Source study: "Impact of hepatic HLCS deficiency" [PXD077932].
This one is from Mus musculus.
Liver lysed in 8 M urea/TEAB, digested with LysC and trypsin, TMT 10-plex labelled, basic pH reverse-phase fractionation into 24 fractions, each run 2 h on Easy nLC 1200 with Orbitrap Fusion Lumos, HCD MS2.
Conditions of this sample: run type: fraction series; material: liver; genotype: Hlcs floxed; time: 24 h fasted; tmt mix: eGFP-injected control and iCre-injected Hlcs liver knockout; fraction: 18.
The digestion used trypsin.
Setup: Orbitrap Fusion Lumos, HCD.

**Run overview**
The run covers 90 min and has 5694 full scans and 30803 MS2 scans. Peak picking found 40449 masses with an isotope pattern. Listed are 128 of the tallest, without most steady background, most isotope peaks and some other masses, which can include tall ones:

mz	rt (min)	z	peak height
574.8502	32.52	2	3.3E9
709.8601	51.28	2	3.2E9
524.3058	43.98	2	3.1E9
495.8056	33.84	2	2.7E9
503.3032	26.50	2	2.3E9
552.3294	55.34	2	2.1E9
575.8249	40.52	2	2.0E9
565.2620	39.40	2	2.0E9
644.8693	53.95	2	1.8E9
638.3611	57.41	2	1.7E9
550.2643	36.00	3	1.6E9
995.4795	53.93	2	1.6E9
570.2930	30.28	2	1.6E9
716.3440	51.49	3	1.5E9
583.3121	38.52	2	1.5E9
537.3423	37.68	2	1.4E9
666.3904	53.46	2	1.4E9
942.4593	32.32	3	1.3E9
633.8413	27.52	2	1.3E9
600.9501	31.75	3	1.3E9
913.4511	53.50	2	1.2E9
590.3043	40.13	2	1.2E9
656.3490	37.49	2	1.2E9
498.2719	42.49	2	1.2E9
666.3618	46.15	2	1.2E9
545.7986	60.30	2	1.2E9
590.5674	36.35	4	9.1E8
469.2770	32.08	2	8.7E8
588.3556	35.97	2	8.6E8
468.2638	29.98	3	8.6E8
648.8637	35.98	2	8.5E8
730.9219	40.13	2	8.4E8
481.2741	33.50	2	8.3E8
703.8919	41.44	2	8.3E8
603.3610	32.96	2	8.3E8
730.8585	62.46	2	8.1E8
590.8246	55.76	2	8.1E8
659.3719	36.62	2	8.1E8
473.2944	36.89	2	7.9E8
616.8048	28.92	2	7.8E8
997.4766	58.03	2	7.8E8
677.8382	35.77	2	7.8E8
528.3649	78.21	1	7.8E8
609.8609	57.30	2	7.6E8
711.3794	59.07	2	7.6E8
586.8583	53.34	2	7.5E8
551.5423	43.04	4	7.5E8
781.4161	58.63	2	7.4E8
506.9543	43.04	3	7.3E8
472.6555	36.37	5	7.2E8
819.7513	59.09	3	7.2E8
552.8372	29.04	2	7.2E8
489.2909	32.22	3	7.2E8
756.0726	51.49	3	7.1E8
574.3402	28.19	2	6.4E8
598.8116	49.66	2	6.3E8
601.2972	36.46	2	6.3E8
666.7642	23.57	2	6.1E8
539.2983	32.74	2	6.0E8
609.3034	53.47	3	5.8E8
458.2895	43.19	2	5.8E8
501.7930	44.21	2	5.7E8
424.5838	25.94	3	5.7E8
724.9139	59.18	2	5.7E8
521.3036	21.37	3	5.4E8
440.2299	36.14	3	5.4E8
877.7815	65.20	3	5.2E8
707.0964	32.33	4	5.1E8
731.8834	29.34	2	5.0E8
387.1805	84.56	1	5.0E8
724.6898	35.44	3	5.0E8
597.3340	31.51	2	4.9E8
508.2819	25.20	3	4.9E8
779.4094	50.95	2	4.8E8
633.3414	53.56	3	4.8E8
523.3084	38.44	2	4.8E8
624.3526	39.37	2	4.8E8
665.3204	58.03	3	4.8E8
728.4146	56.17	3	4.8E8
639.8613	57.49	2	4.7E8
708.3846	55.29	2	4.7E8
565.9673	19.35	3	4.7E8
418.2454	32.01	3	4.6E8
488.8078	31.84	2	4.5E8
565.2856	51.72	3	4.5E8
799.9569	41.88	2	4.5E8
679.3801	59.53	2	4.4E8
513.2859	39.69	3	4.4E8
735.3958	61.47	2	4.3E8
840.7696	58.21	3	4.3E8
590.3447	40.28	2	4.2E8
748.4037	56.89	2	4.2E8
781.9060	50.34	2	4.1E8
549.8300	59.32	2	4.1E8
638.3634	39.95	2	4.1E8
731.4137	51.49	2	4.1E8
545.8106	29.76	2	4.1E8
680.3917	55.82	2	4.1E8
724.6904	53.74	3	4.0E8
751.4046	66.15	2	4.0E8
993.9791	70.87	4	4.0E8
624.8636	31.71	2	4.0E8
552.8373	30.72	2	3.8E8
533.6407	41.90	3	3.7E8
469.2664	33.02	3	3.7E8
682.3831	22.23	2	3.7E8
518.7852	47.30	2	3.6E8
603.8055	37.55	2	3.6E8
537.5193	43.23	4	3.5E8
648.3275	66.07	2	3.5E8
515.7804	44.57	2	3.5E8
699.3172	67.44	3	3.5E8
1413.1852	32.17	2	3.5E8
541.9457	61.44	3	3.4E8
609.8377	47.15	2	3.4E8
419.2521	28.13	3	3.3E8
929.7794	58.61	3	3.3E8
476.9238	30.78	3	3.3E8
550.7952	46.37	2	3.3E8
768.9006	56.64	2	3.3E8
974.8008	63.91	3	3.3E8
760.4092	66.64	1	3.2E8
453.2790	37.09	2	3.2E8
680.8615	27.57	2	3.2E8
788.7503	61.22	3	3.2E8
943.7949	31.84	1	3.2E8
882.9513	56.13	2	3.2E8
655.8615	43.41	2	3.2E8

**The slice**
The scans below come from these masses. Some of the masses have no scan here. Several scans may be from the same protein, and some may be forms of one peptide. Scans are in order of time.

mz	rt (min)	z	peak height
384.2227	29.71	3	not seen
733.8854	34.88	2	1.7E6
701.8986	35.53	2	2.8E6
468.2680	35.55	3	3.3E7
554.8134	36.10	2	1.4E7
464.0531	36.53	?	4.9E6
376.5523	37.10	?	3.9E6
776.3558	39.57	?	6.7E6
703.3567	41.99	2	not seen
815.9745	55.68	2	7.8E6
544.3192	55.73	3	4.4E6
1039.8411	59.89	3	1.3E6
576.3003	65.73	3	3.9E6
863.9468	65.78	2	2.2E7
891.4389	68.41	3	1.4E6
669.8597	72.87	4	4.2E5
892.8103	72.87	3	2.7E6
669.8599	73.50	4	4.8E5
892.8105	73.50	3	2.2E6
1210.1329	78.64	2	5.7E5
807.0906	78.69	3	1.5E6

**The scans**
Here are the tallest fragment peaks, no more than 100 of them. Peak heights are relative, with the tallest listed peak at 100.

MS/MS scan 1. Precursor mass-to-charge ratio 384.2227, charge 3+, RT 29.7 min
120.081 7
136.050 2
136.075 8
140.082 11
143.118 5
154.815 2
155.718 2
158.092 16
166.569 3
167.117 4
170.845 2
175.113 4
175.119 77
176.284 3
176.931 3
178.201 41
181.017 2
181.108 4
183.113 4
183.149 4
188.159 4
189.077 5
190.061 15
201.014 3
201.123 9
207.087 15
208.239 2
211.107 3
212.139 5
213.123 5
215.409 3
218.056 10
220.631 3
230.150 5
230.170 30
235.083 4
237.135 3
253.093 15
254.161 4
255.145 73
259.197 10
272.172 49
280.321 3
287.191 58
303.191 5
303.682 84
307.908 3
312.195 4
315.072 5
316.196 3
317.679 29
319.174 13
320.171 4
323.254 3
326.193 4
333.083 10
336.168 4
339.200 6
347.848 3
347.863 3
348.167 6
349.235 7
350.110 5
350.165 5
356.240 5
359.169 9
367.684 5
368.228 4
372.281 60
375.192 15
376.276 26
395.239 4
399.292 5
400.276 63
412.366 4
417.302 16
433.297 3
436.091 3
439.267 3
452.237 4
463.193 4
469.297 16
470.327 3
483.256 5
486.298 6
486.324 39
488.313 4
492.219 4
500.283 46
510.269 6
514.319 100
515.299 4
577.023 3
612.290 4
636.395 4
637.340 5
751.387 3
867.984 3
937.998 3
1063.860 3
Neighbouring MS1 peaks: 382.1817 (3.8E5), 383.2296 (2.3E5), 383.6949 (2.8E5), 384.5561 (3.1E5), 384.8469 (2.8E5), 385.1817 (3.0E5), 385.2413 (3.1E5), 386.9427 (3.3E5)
Suggested sequence: (+229.16)-GLNHDLPR 0.99
From: Hdc homolog, cell cycle regulator (Heca, Q3V1N5)
Ion assignments: 158.09 y1-NH3 | 175.12 y1 | 230.17 cleaved tag | 253.09 HD internal | 254.16 y2-H2O | 255.15 y2-NH3 | 259.20 a1 | 272.17 y2 | 287.19 b1 | 317.68 b4-NH3²⁺ | 319.17 y5²⁺ | 326.19 b4²⁺ | 367.68 y6-NH3²⁺ | 368.23 y3-NH3 | 372.28 a2 | 375.19 b5-NH3²⁺ | 400.28 b2 | 483.26 y4-NH3 | 486.32 a3 | 500.28 y4 | 514.32 b3 | 637.34 y5 | 751.39 y6

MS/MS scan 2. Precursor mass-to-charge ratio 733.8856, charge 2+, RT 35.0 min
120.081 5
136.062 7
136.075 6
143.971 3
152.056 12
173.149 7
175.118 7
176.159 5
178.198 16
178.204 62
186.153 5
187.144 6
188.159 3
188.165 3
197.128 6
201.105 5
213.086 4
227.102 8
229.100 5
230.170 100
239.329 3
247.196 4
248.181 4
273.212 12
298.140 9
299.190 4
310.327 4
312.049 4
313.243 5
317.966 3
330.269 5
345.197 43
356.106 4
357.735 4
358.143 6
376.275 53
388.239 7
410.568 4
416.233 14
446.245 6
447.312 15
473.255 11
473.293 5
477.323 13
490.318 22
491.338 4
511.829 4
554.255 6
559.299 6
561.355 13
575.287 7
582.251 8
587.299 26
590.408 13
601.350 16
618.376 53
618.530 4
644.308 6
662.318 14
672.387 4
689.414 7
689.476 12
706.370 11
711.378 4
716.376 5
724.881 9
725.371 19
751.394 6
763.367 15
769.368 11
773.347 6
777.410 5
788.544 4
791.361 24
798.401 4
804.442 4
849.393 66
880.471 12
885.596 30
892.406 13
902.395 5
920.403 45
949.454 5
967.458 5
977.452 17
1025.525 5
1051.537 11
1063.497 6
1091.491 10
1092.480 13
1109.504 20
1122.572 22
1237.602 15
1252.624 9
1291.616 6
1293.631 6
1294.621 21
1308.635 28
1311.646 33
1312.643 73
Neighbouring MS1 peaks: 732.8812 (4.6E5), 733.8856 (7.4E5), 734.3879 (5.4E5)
Suggested sequence: (+229.16)-DAGNFDQNK(+229.16) 0.99
From: Probable ATP-dependent RNA helicase DDX46 (Ddx46, Q569Z5)
Ion assignments: 120.08 imm. F | 230.17 cleaved tag | 345.20 b1 | 376.28 y1 | 388.24 a2 | 416.23 b2 | 473.26 b3 | 473.29 y2-NH3 | 490.32 y2 | 559.30 a4 | 587.30 b4 | 601.35 y3-NH3 | 618.38 y3 | 716.38 y4-NH3 | 724.88 parent-H2O²⁺ | 725.37 parent-NH3²⁺ | 849.39 b6 | 880.47 y5 | 949.45 a7 | 977.45 b7 | 1051.54 y7 | 1063.50 a8 | 1091.49 b8 | 1122.57 y8

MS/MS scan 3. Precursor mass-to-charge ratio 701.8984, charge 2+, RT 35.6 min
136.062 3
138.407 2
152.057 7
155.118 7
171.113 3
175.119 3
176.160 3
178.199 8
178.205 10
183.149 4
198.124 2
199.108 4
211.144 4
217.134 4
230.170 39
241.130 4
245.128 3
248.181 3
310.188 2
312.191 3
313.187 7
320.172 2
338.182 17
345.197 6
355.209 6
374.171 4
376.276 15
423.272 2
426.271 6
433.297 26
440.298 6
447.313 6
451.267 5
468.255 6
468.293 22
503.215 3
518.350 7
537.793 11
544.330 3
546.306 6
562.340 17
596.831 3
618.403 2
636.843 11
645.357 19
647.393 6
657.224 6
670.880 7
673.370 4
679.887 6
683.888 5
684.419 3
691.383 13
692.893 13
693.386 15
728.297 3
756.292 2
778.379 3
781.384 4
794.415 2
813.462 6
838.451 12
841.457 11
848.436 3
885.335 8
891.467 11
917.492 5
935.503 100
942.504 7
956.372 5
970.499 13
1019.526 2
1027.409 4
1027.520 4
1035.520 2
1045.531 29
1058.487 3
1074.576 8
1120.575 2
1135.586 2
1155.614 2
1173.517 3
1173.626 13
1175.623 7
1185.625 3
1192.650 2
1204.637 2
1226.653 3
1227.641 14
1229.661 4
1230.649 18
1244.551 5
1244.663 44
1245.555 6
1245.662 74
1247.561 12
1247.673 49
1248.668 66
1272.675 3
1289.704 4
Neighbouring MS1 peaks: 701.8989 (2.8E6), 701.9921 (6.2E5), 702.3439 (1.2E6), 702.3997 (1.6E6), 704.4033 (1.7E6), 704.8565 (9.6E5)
Suggested sequence: IPTRPFEEGK(+229.16) 0.99
From: Golgi reassembly-stacking protein 2 (Gorasp2, Q99JX3)
Ion assignments: 183.15 a2 | 211.14 b2 | 230.17 cleaved tag | 312.19 b3 | 355.21 PTR internal | 374.17 PFE internal | 376.28 y1 | 433.30 y2 | 440.30 a4 | 451.27 b4-NH3 | 468.26 y6²⁺ | 468.29 b4 | 503.22 PFEE internal | 537.79 y7-NH3²⁺ | 544.33 y3-H2O | 546.31 y7²⁺ | 562.34 y3 | 596.83 y8²⁺ | 636.84 y9-NH3²⁺ | 645.36 y9²⁺ | 673.37 y4-H2O | 691.38 y4 | 692.89 parent-H2O²⁺ | 693.39 parent-NH3²⁺ | 813.46 a7 | 838.45 y5 | 841.46 b7 | 917.49 y6-H2O | 935.50 y6 | 942.50 a8 | 970.50 b8 | 1027.52 b9 | 1074.58 y7-NH3 | 1175.62 y8-NH3 | 1192.65 y8 | 1272.68 y9-NH3 | 1289.70 y9

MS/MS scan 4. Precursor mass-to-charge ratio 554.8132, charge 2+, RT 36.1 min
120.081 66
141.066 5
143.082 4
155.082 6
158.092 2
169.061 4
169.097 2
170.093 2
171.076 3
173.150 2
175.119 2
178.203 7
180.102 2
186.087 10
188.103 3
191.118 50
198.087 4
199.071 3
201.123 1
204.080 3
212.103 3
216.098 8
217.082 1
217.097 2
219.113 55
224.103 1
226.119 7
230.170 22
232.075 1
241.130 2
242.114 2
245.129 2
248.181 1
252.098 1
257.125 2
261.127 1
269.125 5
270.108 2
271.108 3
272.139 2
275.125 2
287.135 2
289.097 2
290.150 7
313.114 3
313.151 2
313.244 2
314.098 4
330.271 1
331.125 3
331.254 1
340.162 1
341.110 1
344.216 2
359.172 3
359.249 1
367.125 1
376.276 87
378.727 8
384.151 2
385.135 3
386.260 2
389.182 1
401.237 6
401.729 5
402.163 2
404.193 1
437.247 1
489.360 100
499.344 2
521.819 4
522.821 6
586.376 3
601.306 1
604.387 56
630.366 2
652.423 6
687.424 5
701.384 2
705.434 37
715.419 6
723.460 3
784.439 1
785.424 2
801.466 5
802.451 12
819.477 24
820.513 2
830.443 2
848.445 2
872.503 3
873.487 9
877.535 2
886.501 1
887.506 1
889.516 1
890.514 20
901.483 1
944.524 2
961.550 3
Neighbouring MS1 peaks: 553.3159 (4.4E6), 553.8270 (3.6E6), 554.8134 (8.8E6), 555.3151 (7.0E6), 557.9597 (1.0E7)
Suggested sequence: FAANTDLK(+229.16) 0.99
From: ADP-dependent glucokinase (Adpgk, Q8VDL4)
Ion assignments: 120.08 imm. F | 143.08 AA internal | 158.09 AN-CO internal | 186.09 AN internal | 188.10 NT-CO internal | 191.12 a2 | 198.09 NT-H2O internal | 199.07 TD-H2O internal | 216.10 NT internal | 217.08 TD internal | 219.11 b2 | 230.17 cleaved tag | 257.13 AAN internal | 269.13 ANT-H2O internal | 272.14 b3-H2O | 287.14 ANT internal | 290.15 b3 | 313.11 NTD-H2O internal | 331.13 NTD internal | 344.22 y4-H2O²⁺ | 359.25 y1-NH3 | 376.28 y1 | 401.24 y5-H2O²⁺ | 401.73 y5-NH3²⁺ | 402.16 ANTD internal | 404.19 b4 | 437.25 y6-NH3²⁺ | 489.36 y2 | 586.38 y3-H2O | 604.39 y3 | 687.42 y4-H2O | 705.43 y4 | 801.47 y5-H2O | 802.45 y5-NH3 | 819.48 y5 | 872.50 y6-H2O | 873.49 y6-NH3 | 890.51 y6 | 944.52 y7-NH3 | 961.55 y7

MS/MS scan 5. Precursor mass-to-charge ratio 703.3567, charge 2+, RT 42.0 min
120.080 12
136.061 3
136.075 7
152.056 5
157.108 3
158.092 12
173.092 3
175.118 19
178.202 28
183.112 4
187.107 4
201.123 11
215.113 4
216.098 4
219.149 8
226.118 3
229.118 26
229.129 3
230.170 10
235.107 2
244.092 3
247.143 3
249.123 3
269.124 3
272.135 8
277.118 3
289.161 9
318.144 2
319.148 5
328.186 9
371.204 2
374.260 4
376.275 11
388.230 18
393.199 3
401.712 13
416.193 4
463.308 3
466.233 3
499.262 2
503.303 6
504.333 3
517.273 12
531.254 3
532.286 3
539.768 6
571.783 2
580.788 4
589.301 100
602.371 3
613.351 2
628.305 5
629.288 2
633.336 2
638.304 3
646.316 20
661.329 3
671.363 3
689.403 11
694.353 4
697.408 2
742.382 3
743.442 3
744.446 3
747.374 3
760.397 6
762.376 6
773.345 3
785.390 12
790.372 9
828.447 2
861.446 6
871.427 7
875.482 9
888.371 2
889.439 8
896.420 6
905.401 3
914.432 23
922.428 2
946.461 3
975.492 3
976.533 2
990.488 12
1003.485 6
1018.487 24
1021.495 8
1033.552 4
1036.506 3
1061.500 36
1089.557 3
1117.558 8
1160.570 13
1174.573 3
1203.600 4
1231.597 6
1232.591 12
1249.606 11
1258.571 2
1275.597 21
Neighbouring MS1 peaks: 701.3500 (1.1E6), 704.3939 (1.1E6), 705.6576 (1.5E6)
Suggested sequence: IDVFEREEVGGR 0.99
From: Prenylcysteine oxidase 1 (Pcyox1, Q9CQF9)
Ion assignments: 120.08 imm. F | 157.11 y1-H2O | 158.09 y1-NH3 | 175.12 y1 | 201.12 a2 | 215.11 y2-NH3 | 219.15 VF-CO internal | 229.12 b2 | 247.14 VF internal | 249.12 FE-CO internal | 272.14 y3-NH3 | 277.12 FE internal | 289.16 y3 | 328.19 b3 | 371.20 y4-NH3 | 388.23 y4 | 393.20 y7-NH3²⁺ | 401.71 y7²⁺ | 466.23 y8²⁺ | 499.26 y5-H2O | 517.27 y5 | 531.25 y9-NH3²⁺ | 532.29 VFER internal | 539.77 y9²⁺ | 580.79 y10-NH3²⁺ | 589.30 y10²⁺ | 628.31 y6-H2O | 629.29 y6-NH3 | 638.30 y11-NH3²⁺ | 646.32 y6 | 694.35 parent-H2O²⁺ | 742.38 b6-H2O | 760.40 b6 | 785.39 y7-NH3 | 861.45 a7 | 871.43 b7-H2O | 889.44 b7 | 914.43 y8-NH3 | 990.49 a8 | 1018.49 b8 | 1061.50 y9-NH3 | 1089.56 a9 | 1117.56 b9 | 1160.57 y10-NH3 | 1174.57 b10 | 1203.60 a11 | 1231.60 b11 | 1275.60 y11-NH3

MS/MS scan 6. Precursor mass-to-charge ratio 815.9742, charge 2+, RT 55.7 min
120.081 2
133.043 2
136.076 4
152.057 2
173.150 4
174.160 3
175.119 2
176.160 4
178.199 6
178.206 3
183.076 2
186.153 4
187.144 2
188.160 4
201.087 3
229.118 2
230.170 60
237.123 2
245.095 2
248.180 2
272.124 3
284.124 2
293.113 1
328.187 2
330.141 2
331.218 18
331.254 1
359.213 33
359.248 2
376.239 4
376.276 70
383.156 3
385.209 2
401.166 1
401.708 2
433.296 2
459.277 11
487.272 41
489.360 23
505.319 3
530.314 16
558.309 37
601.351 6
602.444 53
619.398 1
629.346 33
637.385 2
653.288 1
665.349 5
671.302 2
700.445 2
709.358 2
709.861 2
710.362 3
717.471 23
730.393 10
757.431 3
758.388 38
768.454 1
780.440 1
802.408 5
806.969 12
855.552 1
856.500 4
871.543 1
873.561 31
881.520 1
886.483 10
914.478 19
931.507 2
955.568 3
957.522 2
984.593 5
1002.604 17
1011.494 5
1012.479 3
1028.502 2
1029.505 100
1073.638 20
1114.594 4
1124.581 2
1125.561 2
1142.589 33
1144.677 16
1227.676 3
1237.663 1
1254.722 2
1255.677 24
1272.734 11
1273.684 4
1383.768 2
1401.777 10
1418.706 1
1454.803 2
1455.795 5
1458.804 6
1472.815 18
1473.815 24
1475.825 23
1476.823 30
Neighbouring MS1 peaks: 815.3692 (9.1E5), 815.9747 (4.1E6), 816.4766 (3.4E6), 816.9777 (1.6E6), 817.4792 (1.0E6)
Suggested sequence: (+229.16)-EQAAEGVDLIK(+229.16) 0.99
From: Small ribosomal subunit protein mS22 (Mrps22, Q9CXW2)
Ion assignments: 183.08 AE-H2O internal | 201.09 AE internal | 229.12 DL internal | 230.17 cleaved tag | 272.12 AAE internal | 328.19 VDL internal | 331.22 a1 | 359.21 b1 | 359.25 y1-NH3 | 376.28 y1 | 385.21 GVDL internal | 401.17 EGVD internal | 459.28 a2 | 487.27 b2 | 489.36 y2 | 530.31 a3 | 558.31 b3 | 601.35 a4 | 602.44 y3 | 629.35 b4 | 700.45 y4-NH3 | 717.47 y4 | 730.39 a5 | 758.39 b5 | 806.97 parent-H2O²⁺ | 855.55 y6-H2O | 873.56 y6 | 886.48 a7 | 914.48 b7 | 984.59 y7-H2O | 1002.60 y7 | 1011.49 b8-H2O | 1012.48 b8-NH3 | 1029.51 b8 | 1073.64 y8 | 1114.59 a9 | 1124.58 b9-H2O | 1125.56 b9-NH3 | 1142.59 b9 | 1144.68 y9 | 1227.68 a10 | 1237.66 b10-H2O | 1254.72 y10-H2O | 1255.68 b10 | 1272.73 y10

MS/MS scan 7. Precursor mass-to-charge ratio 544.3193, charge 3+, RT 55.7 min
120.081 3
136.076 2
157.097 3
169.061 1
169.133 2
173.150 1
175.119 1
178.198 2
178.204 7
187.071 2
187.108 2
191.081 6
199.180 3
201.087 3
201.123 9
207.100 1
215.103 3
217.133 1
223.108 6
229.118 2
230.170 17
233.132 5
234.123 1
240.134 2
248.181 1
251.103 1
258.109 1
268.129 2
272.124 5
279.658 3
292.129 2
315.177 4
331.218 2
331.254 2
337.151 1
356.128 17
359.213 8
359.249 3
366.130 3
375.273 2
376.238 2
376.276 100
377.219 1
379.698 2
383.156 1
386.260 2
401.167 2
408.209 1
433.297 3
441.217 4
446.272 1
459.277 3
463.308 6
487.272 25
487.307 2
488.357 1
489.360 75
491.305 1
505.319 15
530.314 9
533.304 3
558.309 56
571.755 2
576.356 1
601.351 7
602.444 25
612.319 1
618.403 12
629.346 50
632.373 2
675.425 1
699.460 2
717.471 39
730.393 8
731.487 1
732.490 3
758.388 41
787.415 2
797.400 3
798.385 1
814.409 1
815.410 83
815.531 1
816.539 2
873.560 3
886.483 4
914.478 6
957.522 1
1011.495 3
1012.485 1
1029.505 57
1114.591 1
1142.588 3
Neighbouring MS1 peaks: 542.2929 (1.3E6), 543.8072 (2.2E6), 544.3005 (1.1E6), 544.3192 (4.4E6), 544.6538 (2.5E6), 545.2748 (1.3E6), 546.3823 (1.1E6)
The same neutral mass as scan 6, at another charge and at about the same time. Shared peaks include scan 6's b7, b8, b9, y1, y2, y3, y4 and y6.
Suggested sequence: (+229.16)-EQAAEGVDLIK(+229.16) 0.99
From: Small ribosomal subunit protein mS22 (Mrps22, Q9CXW2)
Ion assignments: 157.10 GV internal | 169.06 EG-H2O internal | 187.07 EG internal | 187.11 VD-CO internal | 201.09 AE internal | 201.12 DL-CO internal | 215.10 VD internal | 229.12 DL internal | 230.17 cleaved tag | 258.11 AEG internal | 272.12 AAE internal | 331.22 a1 | 359.21 b1 | 359.25 y1-NH3 | 376.28 y1 | 401.17 EGVD internal | 459.28 a2 | 487.27 b2 | 489.36 y2 | 530.31 a3 | 558.31 b3 | 601.35 a4 | 602.44 y3 | 612.32 b4-NH3 | 629.35 b4 | 699.46 y4-H2O | 717.47 y4 | 730.39 a5 | 758.39 b5 | 787.42 a6 | 797.40 b6-H2O | 798.39 b6-NH3 | 815.41 b6 | 816.54 y5 | 873.56 y6 | 886.48 a7 | 914.48 b7 | 1011.50 b8-H2O | 1012.49 b8-NH3 | 1029.51 b8 | 1114.59 a9 | 1142.59 b9

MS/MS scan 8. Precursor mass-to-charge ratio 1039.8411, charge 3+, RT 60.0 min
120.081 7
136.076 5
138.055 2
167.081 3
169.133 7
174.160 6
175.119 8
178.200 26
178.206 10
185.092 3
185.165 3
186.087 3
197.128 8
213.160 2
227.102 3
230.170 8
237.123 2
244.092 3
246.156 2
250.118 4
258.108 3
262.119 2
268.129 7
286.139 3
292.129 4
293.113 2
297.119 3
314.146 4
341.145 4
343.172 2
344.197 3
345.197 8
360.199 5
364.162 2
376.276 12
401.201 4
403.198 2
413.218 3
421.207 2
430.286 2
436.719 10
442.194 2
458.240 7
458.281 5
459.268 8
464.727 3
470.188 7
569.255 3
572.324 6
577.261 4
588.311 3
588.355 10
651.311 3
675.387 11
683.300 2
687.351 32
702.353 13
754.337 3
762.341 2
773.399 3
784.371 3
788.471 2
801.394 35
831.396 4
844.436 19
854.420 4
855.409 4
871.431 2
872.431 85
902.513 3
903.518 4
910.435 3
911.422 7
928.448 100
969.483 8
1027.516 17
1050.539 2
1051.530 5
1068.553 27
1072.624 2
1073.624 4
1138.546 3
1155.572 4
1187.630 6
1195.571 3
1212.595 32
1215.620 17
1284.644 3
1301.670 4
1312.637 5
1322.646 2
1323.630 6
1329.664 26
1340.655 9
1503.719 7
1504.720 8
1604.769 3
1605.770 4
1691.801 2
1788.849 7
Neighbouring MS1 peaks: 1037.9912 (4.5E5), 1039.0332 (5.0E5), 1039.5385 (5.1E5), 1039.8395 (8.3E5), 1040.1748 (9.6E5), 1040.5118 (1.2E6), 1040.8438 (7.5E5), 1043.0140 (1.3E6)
Suggested sequence: (+229.16)-DINDNAPVFNPSTYQGQVPENEVNAR 0.99
From: Cadherin-1 (Cdh1, P09803)
Ion assignments: 120.08 imm. F | 136.08 imm. Y | 167.08 PS-H2O internal | 169.13 PV-CO internal | 175.12 y1 | 185.09 PS internal | 186.09 NA internal | 197.13 PV internal | 227.10 PE internal | 230.17 cleaved tag | 244.09 EN internal | 246.16 y2 | 262.12 FN internal | 268.13 PST-H2O internal | 286.14 PST internal | 292.13 YQ internal | 314.15 QGQ internal | 341.15 PEN internal | 343.17 y3-NH3 | 344.20 PVF internal | 345.20 b1 | 360.20 y3 | 430.29 a2 | 458.24 PVFN internal | 458.28 b2 | 459.27 y4 | 464.73 y8²⁺ | 470.19 PENE internal | 569.26 PENEV internal | 572.32 b3 | 577.26 PSTYQ internal | 588.31 y5 | 683.30 PENEVN internal | 687.35 b4 | 702.35 y6 | 773.40 a5 | 784.37 b5-NH3 | 801.39 b5 | 831.40 y7 | 844.44 a6 | 854.42 b6-H2O | 855.41 b6-NH3 | 872.43 b6 | 910.44 y8-H2O | 911.42 y8-NH3 | 928.45 y8 | 969.48 b7 | 1027.52 y9 | 1050.54 b8-H2O | 1051.53 b8-NH3 | 1068.55 b8 | 1138.55 y10-NH3 | 1155.57 y10 | 1187.63 a9 | 1195.57 y11-NH3 | 1212.60 y11 | 1215.62 b9 | 1301.67 a10 | 1312.64 b10-NH3 | 1322.65 y12-H2O | 1323.63 y12-NH3 | 1329.66 b10 | 1340.66 y12 | 1503.72 y13 | 1504.72 y13 M+1 | 1604.77 y14 | 1605.77 y14 M+1 | 1691.80 y15 | 1788.85 y16

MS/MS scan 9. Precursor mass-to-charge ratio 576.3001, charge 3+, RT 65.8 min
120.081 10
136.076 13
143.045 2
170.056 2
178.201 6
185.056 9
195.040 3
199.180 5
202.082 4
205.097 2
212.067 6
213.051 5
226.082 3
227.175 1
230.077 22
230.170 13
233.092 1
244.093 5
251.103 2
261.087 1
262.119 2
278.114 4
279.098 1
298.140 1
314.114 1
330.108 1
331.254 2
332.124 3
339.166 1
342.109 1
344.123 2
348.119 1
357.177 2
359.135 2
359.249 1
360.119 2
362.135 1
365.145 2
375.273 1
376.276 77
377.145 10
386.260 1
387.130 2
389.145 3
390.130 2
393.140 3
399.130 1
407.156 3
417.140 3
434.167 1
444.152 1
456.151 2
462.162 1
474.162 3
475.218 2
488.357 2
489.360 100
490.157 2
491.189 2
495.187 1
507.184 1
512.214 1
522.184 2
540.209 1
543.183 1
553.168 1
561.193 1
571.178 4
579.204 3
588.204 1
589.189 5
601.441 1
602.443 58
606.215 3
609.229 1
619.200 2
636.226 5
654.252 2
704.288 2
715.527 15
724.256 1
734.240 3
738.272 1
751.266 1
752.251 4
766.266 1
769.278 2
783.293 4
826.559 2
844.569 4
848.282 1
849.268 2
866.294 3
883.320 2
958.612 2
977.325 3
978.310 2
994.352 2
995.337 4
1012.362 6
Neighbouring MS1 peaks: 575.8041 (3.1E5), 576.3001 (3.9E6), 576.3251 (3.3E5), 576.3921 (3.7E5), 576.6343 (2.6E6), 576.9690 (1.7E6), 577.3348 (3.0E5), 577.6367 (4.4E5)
Suggested sequence: DNFGGDYNELLLK(+229.16) 0.99
From: Tryptophan 2,3-dioxygenase (Tdo2, P48776)
Ion assignments: 120.08 imm. F | 136.08 imm. Y | 199.18 LL-CO internal | 202.08 a2 | 205.10 FG internal | 212.07 b2-H2O | 213.05 b2-NH3 | 226.08 NE-H2O internal | 227.18 LL internal | 230.08 b2 | 230.17 cleaved tag | 244.09 NE internal | 251.10 DY-CO internal | 262.12 NF internal | 278.11 YN internal | 279.10 DY internal | 339.17 NEL-H2O internal | 357.18 NEL internal | 359.14 b3-H2O | 359.25 y1-NH3 | 360.12 b3-NH3 | 376.28 y1 | 377.15 b3 | 389.15 YNE-H2O internal | 393.14 DYN internal | 407.16 YNE internal | 417.14 b4-NH3 | 434.17 b4 | 474.16 b5-NH3 | 489.36 y2 | 491.19 b5 | 522.18 DYNE internal | 588.20 b6-H2O | 589.19 b6-NH3 | 602.44 y3 | 606.22 b6 | 715.53 y4 | 751.27 b7-H2O | 752.25 b7-NH3 | 769.28 b7 | 826.56 y5-H2O | 844.57 y5 | 866.29 b8-NH3 | 883.32 b8 | 958.61 y6 | 994.35 b9-H2O | 995.34 b9-NH3 | 1012.36 b9

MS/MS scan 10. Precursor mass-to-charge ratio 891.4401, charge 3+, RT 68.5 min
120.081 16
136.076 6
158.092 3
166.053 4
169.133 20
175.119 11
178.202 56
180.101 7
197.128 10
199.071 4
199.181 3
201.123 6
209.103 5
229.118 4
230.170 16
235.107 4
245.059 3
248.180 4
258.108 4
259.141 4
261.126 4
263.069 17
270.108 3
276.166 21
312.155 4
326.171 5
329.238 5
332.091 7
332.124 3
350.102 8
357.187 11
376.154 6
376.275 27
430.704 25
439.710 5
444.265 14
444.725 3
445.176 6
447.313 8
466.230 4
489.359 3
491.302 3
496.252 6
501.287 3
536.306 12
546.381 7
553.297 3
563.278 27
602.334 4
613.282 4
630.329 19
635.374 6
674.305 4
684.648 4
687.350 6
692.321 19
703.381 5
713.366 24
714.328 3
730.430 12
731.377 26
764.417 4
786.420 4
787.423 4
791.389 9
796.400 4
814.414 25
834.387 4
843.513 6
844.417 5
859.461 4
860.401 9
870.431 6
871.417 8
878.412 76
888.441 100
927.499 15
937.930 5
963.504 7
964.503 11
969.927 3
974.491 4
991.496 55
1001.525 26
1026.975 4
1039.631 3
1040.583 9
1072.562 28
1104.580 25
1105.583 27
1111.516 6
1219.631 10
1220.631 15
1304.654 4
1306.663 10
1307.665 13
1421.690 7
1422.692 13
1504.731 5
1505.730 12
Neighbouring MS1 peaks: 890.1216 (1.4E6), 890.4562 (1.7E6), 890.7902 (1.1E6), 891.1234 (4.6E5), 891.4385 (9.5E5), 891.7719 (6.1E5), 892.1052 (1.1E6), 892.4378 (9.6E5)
Suggested sequence: (+229.16)-VDGETM(+15.99)IIM(+15.99)DSFALPVEGTETR 0.99
From: COP9 signalosome complex subunit 5 (Cops5, O35864)
Ion assignments: 120.08 imm. F | 158.09 y1-NH3 | 169.13 PV-CO internal | 175.12 y1 | 197.13 PV internal | 201.12 VE-CO internal | 229.12 VE internal | 230.17 cleaved tag | 235.11 SF internal | 259.14 y2-NH3 | 261.13 M(+15.99)I internal | 263.07 M(+15.99)D internal | 276.17 y2 | 326.17 PVE internal | 329.24 b1 | 332.09 M(+15.99)DS-H2O internal | 350.10 M(+15.99)DS internal | 376.15 IM(+15.99)D internal | 444.27 b2 | 444.73 y8²⁺ | 501.29 b3 | 563.28 y5 | 602.33 a4 | 613.28 PVEGTE internal | 630.33 b4 | 674.31 y6-H2O | 692.32 y6 | 703.38 a5 | 713.37 b5-H2O | 731.38 b5 | 791.39 y7 | 814.41 b6-CH4SO | 860.40 b6-H2O | 870.43 y8-H2O | 871.42 y8-NH3 | 878.41 b6 | 888.44 y8 | 927.50 b7-CH4SO | 963.50 a7 | 991.50 b7 | 1001.53 y9 | 1040.58 b8-CH4SO | 1072.56 y10 | 1104.58 b8 | 1105.58 b8 M+1 | 1219.63 y11 | 1220.63 y11 M+1 | 1306.66 y12 | 1307.67 y12 M+1 | 1421.69 y13 | 1504.73 y14-CH4SO

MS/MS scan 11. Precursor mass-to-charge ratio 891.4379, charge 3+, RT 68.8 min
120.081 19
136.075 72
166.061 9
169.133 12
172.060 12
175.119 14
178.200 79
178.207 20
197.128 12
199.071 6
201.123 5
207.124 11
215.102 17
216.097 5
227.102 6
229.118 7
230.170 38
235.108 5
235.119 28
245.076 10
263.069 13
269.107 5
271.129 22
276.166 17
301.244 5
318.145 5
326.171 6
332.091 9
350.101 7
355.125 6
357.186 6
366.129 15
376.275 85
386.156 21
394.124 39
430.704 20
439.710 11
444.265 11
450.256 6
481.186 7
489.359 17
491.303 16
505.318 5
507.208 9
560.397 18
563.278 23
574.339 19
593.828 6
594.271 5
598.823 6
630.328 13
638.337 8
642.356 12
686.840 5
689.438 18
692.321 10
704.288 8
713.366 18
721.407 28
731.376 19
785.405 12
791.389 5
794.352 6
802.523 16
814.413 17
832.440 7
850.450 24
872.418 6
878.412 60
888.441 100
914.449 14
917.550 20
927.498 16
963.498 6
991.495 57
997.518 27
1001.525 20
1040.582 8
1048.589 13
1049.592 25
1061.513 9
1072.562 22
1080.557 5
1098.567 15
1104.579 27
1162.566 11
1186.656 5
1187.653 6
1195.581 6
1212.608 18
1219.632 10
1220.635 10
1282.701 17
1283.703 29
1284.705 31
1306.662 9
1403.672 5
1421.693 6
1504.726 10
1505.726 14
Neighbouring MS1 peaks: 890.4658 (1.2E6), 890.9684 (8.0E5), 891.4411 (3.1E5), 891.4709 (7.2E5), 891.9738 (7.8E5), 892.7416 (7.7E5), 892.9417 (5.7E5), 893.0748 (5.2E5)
The same precursor as scan 10 and at about the same time. Recurring here: that scan's y6, y7, y8, y9, y10, y11, y12 and y13.
Suggested sequence: (+229.16)-VDGETM(+15.99)IIM(+15.99)DSFALPVEGTETR 0.99
From: COP9 signalosome complex subunit 5 (Cops5, O35864)
Ion assignments: 120.08 imm. F | 175.12 y1 | 230.17 cleaved tag | 276.17 y2 | 301.24 a1 | 326.17 PVE internal | 332.09 M(+15.99)DS-H2O internal | 350.10 M(+15.99)DS internal | 444.27 b2 | 563.28 y5 | 630.33 b4 | 692.32 y6 | 713.37 b5-H2O | 731.38 b5 | 791.39 y7 | 814.41 b6-CH4SO | 878.41 b6 | 888.44 y8 | 927.50 b7-CH4SO | 963.50 a7 | 991.50 b7 | 1001.53 y9 | 1040.58 b8-CH4SO | 1072.56 y10 | 1104.58 b8 | 1219.63 y11 | 1220.64 y11 M+1 | 1306.66 y12 | 1403.67 y13-H2O | 1421.69 y13 | 1504.73 y14-CH4SO | 1505.73 y14-CH4SO M+1

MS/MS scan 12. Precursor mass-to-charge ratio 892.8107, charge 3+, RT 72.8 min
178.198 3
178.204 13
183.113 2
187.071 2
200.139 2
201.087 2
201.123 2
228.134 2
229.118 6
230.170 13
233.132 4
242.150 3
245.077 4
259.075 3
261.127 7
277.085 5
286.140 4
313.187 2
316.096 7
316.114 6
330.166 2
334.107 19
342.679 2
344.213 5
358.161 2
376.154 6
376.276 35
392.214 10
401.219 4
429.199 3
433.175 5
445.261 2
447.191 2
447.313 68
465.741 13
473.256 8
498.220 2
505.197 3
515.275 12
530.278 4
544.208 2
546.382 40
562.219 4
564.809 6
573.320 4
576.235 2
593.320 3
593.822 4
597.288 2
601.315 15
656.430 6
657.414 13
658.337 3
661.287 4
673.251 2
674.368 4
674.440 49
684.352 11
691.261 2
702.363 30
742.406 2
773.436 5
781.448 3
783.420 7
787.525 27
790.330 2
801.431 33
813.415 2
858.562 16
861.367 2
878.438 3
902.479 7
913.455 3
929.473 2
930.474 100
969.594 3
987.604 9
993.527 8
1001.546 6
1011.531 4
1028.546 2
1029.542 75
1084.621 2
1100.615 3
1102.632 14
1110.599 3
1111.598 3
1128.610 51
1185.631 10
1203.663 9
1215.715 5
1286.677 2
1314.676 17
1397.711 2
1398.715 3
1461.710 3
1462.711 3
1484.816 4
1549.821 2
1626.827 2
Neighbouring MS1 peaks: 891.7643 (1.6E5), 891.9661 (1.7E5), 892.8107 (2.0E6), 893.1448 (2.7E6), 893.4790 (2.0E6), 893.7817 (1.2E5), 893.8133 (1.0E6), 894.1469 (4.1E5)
Suggested sequence: (+229.16)-NEGATVEVVGEM(+15.99)LDEAIQVAK(+229.16) 0.99
From: L-serine dehydratase/L-threonine deaminase (Sds, Q8VBT2)
Ion assignments: 183.11 TV-H2O internal | 187.07 EG internal | 200.14 QV-CO internal | 201.09 EA internal | 201.12 TV internal | 228.13 QV internal | 229.12 VE internal | 230.17 cleaved tag | 233.13 M(+15.99)L-CO internal | 242.15 IQ internal | 245.08 DE internal | 259.08 EM(+15.99)-H2O internal | 261.13 M(+15.99)L internal | 277.09 EM(+15.99) internal | 286.14 VGE internal | 313.19 AIQ internal | 316.10 GEM(+15.99)-H2O internal | 316.11 DEA internal | 330.17 TVE internal | 334.11 GEM(+15.99) internal | 344.21 b1 | 358.16 LDE internal | 376.15 M(+15.99)LD internal | 376.28 y1 | 429.20 LDEA internal | 433.18 VGEM(+15.99) internal | 445.26 a2 | 447.19 GEM(+15.99)L internal | 447.31 y2 | 473.26 b2 | 505.20 EM(+15.99)LD internal | 530.28 b3 | 546.38 y3 | 573.32 a4 | 601.32 b4 | 656.43 y4-H2O | 657.41 y4-NH3 | 674.37 a5 | 674.44 y4 | 684.35 b5-H2O | 702.36 b5 | 773.44 a6 | 783.42 b6-H2O | 787.53 y5 | 801.43 b6 | 858.56 y6 | 902.48 a7 | 913.46 b7-NH3 | 930.47 b7 | 969.59 y7-H2O | 987.60 y7 | 1001.55 a8 | 1011.53 b8-H2O | 1029.54 b8 | 1084.62 y8-H2O | 1100.62 a9 | 1102.63 y8 | 1110.60 b9-H2O | 1111.60 b9-H2O M+1 | 1128.61 b9 | 1185.63 b10 | 1215.72 y9 | 1286.68 a11 | 1314.68 b11 | 1397.71 b12-CH4SO | 1461.71 b12 | 1462.71 b12 M+1 | 1484.82 y12-CH4SO

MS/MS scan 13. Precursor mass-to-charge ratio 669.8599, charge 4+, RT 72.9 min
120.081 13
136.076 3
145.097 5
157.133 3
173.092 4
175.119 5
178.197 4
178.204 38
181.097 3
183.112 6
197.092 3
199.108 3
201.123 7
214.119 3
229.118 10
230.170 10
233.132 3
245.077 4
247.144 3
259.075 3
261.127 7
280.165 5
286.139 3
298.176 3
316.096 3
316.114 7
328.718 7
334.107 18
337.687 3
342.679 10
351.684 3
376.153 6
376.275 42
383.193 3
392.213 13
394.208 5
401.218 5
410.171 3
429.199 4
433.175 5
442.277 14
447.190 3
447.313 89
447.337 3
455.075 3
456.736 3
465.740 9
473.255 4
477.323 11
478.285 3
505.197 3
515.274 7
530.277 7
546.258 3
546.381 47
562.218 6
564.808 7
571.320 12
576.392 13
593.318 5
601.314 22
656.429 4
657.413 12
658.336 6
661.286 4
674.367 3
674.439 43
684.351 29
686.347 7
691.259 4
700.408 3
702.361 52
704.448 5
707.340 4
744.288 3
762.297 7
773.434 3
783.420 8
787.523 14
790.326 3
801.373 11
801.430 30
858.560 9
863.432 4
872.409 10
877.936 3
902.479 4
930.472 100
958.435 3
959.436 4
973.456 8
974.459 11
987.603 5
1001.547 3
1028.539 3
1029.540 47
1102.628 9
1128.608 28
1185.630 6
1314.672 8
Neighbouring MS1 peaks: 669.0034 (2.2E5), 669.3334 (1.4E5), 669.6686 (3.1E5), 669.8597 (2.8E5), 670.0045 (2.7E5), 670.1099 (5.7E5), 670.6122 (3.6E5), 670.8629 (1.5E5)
The same neutral mass as scan 12, in a different charge state and at about the same time. The peaks in common include scan 12's y1, y2, y3, y4, y5, y6, y7 and y8.
Suggested sequence: (+229.16)-NEGATVEVVGEM(+15.99)LDEAIQVAK(+229.16) 0.99
From: L-serine dehydratase/L-threonine deaminase (Sds, Q8VBT2)
Ion assignments: 145.10 AT-CO internal | 173.09 AT internal | 183.11 TV-H2O internal | 201.12 TV internal | 229.12 VE internal | 230.17 cleaved tag | 233.13 M(+15.99)L-CO internal | 245.08 DE internal | 261.13 M(+15.99)L internal | 286.14 VGE internal | 316.10 GEM(+15.99)-H2O internal | 316.11 DEA internal | 334.11 GEM(+15.99) internal | 376.15 M(+15.99)LD internal | 376.28 y1 | 429.20 LDEA internal | 433.18 VGEM(+15.99) internal | 447.19 GEM(+15.99)L internal | 447.31 y2 | 473.26 b2 | 505.20 EM(+15.99)LD internal | 530.28 b3 | 546.38 y3 | 601.31 b4 | 656.43 y4-H2O | 657.41 y4-NH3 | 674.37 a5 | 674.44 y4 | 684.35 b5-H2O | 702.36 b5 | 773.43 a6 | 783.42 b6-H2O | 787.52 y5 | 801.43 b6 | 858.56 y6 | 902.48 a7 | 930.47 b7 | 987.60 y7 | 1001.55 a8 | 1029.54 b8 | 1102.63 y8 | 1128.61 b9 | 1185.63 b10 | 1314.67 b11

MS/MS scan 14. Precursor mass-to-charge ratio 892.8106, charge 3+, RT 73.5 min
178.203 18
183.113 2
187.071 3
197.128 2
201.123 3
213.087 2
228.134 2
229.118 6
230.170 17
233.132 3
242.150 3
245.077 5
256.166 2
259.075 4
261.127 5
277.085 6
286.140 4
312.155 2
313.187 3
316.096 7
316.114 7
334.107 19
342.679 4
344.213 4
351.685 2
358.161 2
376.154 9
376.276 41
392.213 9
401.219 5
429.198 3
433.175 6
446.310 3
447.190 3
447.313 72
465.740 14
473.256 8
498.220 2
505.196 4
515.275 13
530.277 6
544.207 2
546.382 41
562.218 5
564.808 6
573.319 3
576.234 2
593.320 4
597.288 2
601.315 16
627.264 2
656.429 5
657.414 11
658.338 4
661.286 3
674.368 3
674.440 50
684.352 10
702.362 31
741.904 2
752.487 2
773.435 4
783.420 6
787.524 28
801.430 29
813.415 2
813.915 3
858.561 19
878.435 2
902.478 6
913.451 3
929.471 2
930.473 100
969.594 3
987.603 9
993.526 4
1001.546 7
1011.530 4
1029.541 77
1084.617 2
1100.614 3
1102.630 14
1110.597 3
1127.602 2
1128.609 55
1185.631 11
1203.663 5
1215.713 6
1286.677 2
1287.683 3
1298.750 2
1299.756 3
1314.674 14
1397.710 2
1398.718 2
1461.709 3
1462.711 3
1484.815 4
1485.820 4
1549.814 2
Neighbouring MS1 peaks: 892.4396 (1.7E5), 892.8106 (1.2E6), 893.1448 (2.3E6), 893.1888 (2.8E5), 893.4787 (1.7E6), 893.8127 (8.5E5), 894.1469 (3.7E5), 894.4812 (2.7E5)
The same precursor as scan 12. Shared peaks include scan 12's y2, y3, y4, y5, y6, y7, y8 and y9.
Suggested sequence: (+229.16)-NEGATVEVVGEM(+15.99)LDEAIQVAK(+229.16) 0.99
From: L-serine dehydratase/L-threonine deaminase (Sds, Q8VBT2)
Ion assignments: 183.11 TV-H2O internal | 187.07 EG internal | 201.12 TV internal | 228.13 QV internal | 229.12 VE internal | 230.17 cleaved tag | 233.13 M(+15.99)L-CO internal | 242.15 IQ internal | 245.08 DE internal | 256.17 VVG internal | 259.08 EM(+15.99)-H2O internal | 261.13 M(+15.99)L internal | 277.09 EM(+15.99) internal | 286.14 VGE internal | 313.19 AIQ internal | 316.10 GEM(+15.99)-H2O internal | 316.11 DEA internal | 334.11 GEM(+15.99) internal | 344.21 b1 | 358.16 LDE internal | 376.15 M(+15.99)LD internal | 376.28 y1 | 429.20 LDEA internal | 433.18 VGEM(+15.99) internal | 447.19 GEM(+15.99)L internal | 447.31 y2 | 473.26 b2 | 505.20 EM(+15.99)LD internal | 530.28 b3 | 546.38 y3 | 573.32 a4 | 601.32 b4 | 656.43 y4-H2O | 657.41 y4-NH3 | 674.37 a5 | 674.44 y4 | 684.35 b5-H2O | 702.36 b5 | 773.44 a6 | 783.42 b6-H2O | 787.52 y5 | 801.43 b6 | 858.56 y6 | 902.48 a7 | 913.45 b7-NH3 | 930.47 b7 | 969.59 y7-H2O | 987.60 y7 | 1001.55 a8 | 1011.53 b8-H2O | 1029.54 b8 | 1084.62 y8-H2O | 1100.61 a9 | 1102.63 y8 | 1110.60 b9-H2O | 1128.61 b9 | 1185.63 b10 | 1215.71 y9 | 1286.68 a11 | 1287.68 a11 M+1 | 1298.75 y10-CH4SO | 1299.76 y10-CH4SO M+1 | 1314.67 b11 | 1397.71 b12-CH4SO | 1398.72 b12-CH4SO M+1 | 1461.71 b12 | 1462.71 b12 M+1 | 1484.82 y12-CH4SO | 1485.82 y12-CH4SO M+1

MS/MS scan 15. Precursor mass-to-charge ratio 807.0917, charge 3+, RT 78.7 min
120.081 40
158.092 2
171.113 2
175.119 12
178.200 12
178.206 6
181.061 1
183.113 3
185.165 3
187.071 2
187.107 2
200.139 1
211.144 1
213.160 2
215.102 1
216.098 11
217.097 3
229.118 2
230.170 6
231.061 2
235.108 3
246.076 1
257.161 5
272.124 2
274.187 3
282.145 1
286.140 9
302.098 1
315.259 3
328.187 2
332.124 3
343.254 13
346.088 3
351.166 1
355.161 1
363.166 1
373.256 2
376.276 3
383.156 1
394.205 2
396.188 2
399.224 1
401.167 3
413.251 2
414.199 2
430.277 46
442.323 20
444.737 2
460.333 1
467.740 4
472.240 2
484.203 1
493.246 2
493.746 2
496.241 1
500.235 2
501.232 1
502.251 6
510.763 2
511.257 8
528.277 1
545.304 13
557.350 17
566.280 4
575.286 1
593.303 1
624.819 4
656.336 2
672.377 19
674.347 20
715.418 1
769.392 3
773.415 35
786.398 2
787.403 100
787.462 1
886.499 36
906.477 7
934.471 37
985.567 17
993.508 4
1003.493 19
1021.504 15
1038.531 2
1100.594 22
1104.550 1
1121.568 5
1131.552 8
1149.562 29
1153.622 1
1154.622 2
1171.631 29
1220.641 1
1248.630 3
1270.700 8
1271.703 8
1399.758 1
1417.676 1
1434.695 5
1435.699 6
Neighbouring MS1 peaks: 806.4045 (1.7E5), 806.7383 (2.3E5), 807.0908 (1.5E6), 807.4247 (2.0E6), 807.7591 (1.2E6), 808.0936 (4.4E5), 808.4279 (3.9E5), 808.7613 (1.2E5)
Suggested sequence: (+229.16)-IVN(+0.98)DDFSQVADVLVEDGVVR 0.99
From: Dihydropyrimidinase (Dpys, Q9EQF5)
Ion assignments: 120.08 imm. F | 158.09 y1-NH3 | 171.11 VA internal | 175.12 y1 | 185.17 VL-CO internal | 187.07 AD internal | 187.11 VN(+0.98)-CO internal | 213.16 VL internal | 215.10 VN(+0.98) internal | 216.10 SQ internal | 217.10 FS-H2O internal | 229.12 VE internal | 230.17 cleaved tag | 231.06 N(+0.98)D internal | 235.11 FS internal | 257.16 y2-NH3 | 272.12 DGV internal | 274.19 y2 | 286.14 VAD internal | 302.10 EDG internal | 315.26 a1 | 328.19 DVL internal | 343.25 b1 | 346.09 N(+0.98)DD internal | 363.17 FSQ internal | 373.26 y3 | 399.22 ADVL internal | 401.17 VEDG internal | 413.25 y4-NH3 | 414.20 QVAD internal | 430.28 y4 | 442.32 b2 | 528.28 y5-NH3 | 545.30 y5 | 557.35 b3 | 656.34 y6-H2O | 672.38 b4 | 674.35 y6 | 769.39 b5-H2O | 773.42 y7 | 787.40 b5 | 886.50 y8 | 906.48 a6 | 934.47 b6 | 985.57 y9 | 993.51 a7 | 1003.49 b7-H2O | 1021.50 b7 | 1100.59 y10 | 1121.57 a8 | 1131.55 b8-H2O | 1149.56 b8 | 1153.62 y11-H2O | 1154.62 y11-H2O M+1 | 1171.63 y11 | 1220.64 a9 | 1248.63 b9 | 1270.70 y12 | 1271.70 y12 M+1 | 1417.68 b11-NH3 | 1434.70 b11 | 1435.70 b11 M+1

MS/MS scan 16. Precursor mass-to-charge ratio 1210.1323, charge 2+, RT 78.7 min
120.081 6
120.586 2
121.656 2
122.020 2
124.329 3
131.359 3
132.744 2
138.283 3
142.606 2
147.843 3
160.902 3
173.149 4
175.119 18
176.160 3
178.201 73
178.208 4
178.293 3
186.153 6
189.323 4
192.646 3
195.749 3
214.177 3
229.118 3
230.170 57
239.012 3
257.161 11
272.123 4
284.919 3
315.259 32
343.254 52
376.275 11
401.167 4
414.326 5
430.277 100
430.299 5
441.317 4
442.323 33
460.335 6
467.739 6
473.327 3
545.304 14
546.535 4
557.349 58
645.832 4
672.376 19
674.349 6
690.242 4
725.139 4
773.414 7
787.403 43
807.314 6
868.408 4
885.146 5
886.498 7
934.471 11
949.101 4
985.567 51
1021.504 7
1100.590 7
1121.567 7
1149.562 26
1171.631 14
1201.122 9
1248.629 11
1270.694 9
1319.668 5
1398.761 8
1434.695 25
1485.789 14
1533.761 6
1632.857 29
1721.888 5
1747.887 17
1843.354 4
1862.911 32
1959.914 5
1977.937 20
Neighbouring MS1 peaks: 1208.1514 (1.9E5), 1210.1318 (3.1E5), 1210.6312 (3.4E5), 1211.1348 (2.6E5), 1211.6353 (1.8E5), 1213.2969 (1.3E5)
Same neutral mass as scan 15, at another charge and at about the same time. Shared peaks include that scan's y5, y6, y7, y8, y9, y10, y11 and y12.
Suggested sequence: (+229.16)-IVN(+0.98)DDFSQVADVLVEDGVVR 0.99
From: Dihydropyrimidinase (Dpys, Q9EQF5)
Ion assignments: 120.08 imm. F | 175.12 y1 | 229.12 VE internal | 230.17 cleaved tag | 257.16 y2-NH3 | 272.12 DGV internal | 315.26 a1 | 343.25 b1 | 401.17 VEDG internal | 414.33 a2 | 430.28 y4 | 442.32 b2 | 545.30 y5 | 557.35 b3 | 672.38 b4 | 674.35 y6 | 773.41 y7 | 787.40 b5 | 886.50 y8 | 934.47 b6 | 985.57 y9 | 1021.50 b7 | 1100.59 y10 | 1121.57 a8 | 1149.56 b8 | 1171.63 y11 | 1201.12 parent-H2O²⁺ | 1248.63 b9 | 1270.69 y12 | 1319.67 b10 | 1398.76 y13 | 1434.70 b11 | 1485.79 y14 | 1533.76 b12 | 1632.86 y15 | 1747.89 y16 | 1862.91 y17 | 1959.91 y18-H2O | 1977.94 y18

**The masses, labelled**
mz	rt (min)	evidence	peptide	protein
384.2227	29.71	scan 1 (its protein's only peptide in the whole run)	(+229.16)-GLNHDLPR	Heca (rests on one peptide)
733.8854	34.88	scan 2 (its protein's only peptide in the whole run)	(+229.16)-DAGNFDQNK(+229.16)	Ddx46 (rests on one peptide)
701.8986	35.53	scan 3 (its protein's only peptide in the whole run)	IPTRPFEEGK(+229.16)	Gorasp2 (rests on one peptide)
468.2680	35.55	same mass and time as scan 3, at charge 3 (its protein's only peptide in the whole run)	IPTRPFEEGK(+229.16)	Gorasp2 (rests on one peptide)
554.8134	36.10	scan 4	FAANTDLK(+229.16)	Adpgk
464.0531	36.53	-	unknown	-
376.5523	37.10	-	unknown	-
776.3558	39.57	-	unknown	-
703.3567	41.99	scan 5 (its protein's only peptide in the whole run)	IDVFEREEVGGR	Pcyox1 (rests on one peptide)
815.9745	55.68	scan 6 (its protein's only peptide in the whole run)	(+229.16)-EQAAEGVDLIK(+229.16)	Mrps22 (rests on one peptide)
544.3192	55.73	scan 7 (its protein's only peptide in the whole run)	(+229.16)-EQAAEGVDLIK(+229.16)	Mrps22 (rests on one peptide)
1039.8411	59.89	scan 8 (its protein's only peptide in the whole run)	(+229.16)-DINDNAPVFNPSTYQGQVPENEVNAR	Cdh1 (rests on one peptide)
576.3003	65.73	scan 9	DNFGGDYNELLLK(+229.16)	Tdo2
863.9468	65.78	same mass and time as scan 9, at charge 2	DNFGGDYNELLLK(+229.16)	Tdo2
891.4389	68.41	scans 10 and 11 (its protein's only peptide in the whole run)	(+229.16)-VDGETM(+15.99)IIM(+15.99)DSFALPVEGTETR	Cops5 (rests on one peptide)
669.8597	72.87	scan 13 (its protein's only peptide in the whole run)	(+229.16)-NEGATVEVVGEM(+15.99)LDEAIQVAK(+229.16)	Sds (rests on one peptide)
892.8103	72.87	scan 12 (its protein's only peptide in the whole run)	(+229.16)-NEGATVEVVGEM(+15.99)LDEAIQVAK(+229.16)	Sds (rests on one peptide)
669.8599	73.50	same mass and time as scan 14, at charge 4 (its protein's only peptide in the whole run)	(+229.16)-NEGATVEVVGEM(+15.99)LDEAIQVAK(+229.16)	Sds (rests on one peptide)
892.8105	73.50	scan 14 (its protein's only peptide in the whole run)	(+229.16)-NEGATVEVVGEM(+15.99)LDEAIQVAK(+229.16)	Sds (rests on one peptide)
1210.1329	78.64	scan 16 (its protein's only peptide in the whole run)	(+229.16)-IVN(+0.98)DDFSQVADVLVEDGVVR	Dpys (rests on one peptide)
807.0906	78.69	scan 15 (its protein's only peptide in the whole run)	(+229.16)-IVN(+0.98)DDFSQVADVLVEDGVVR	Dpys (rests on one peptide)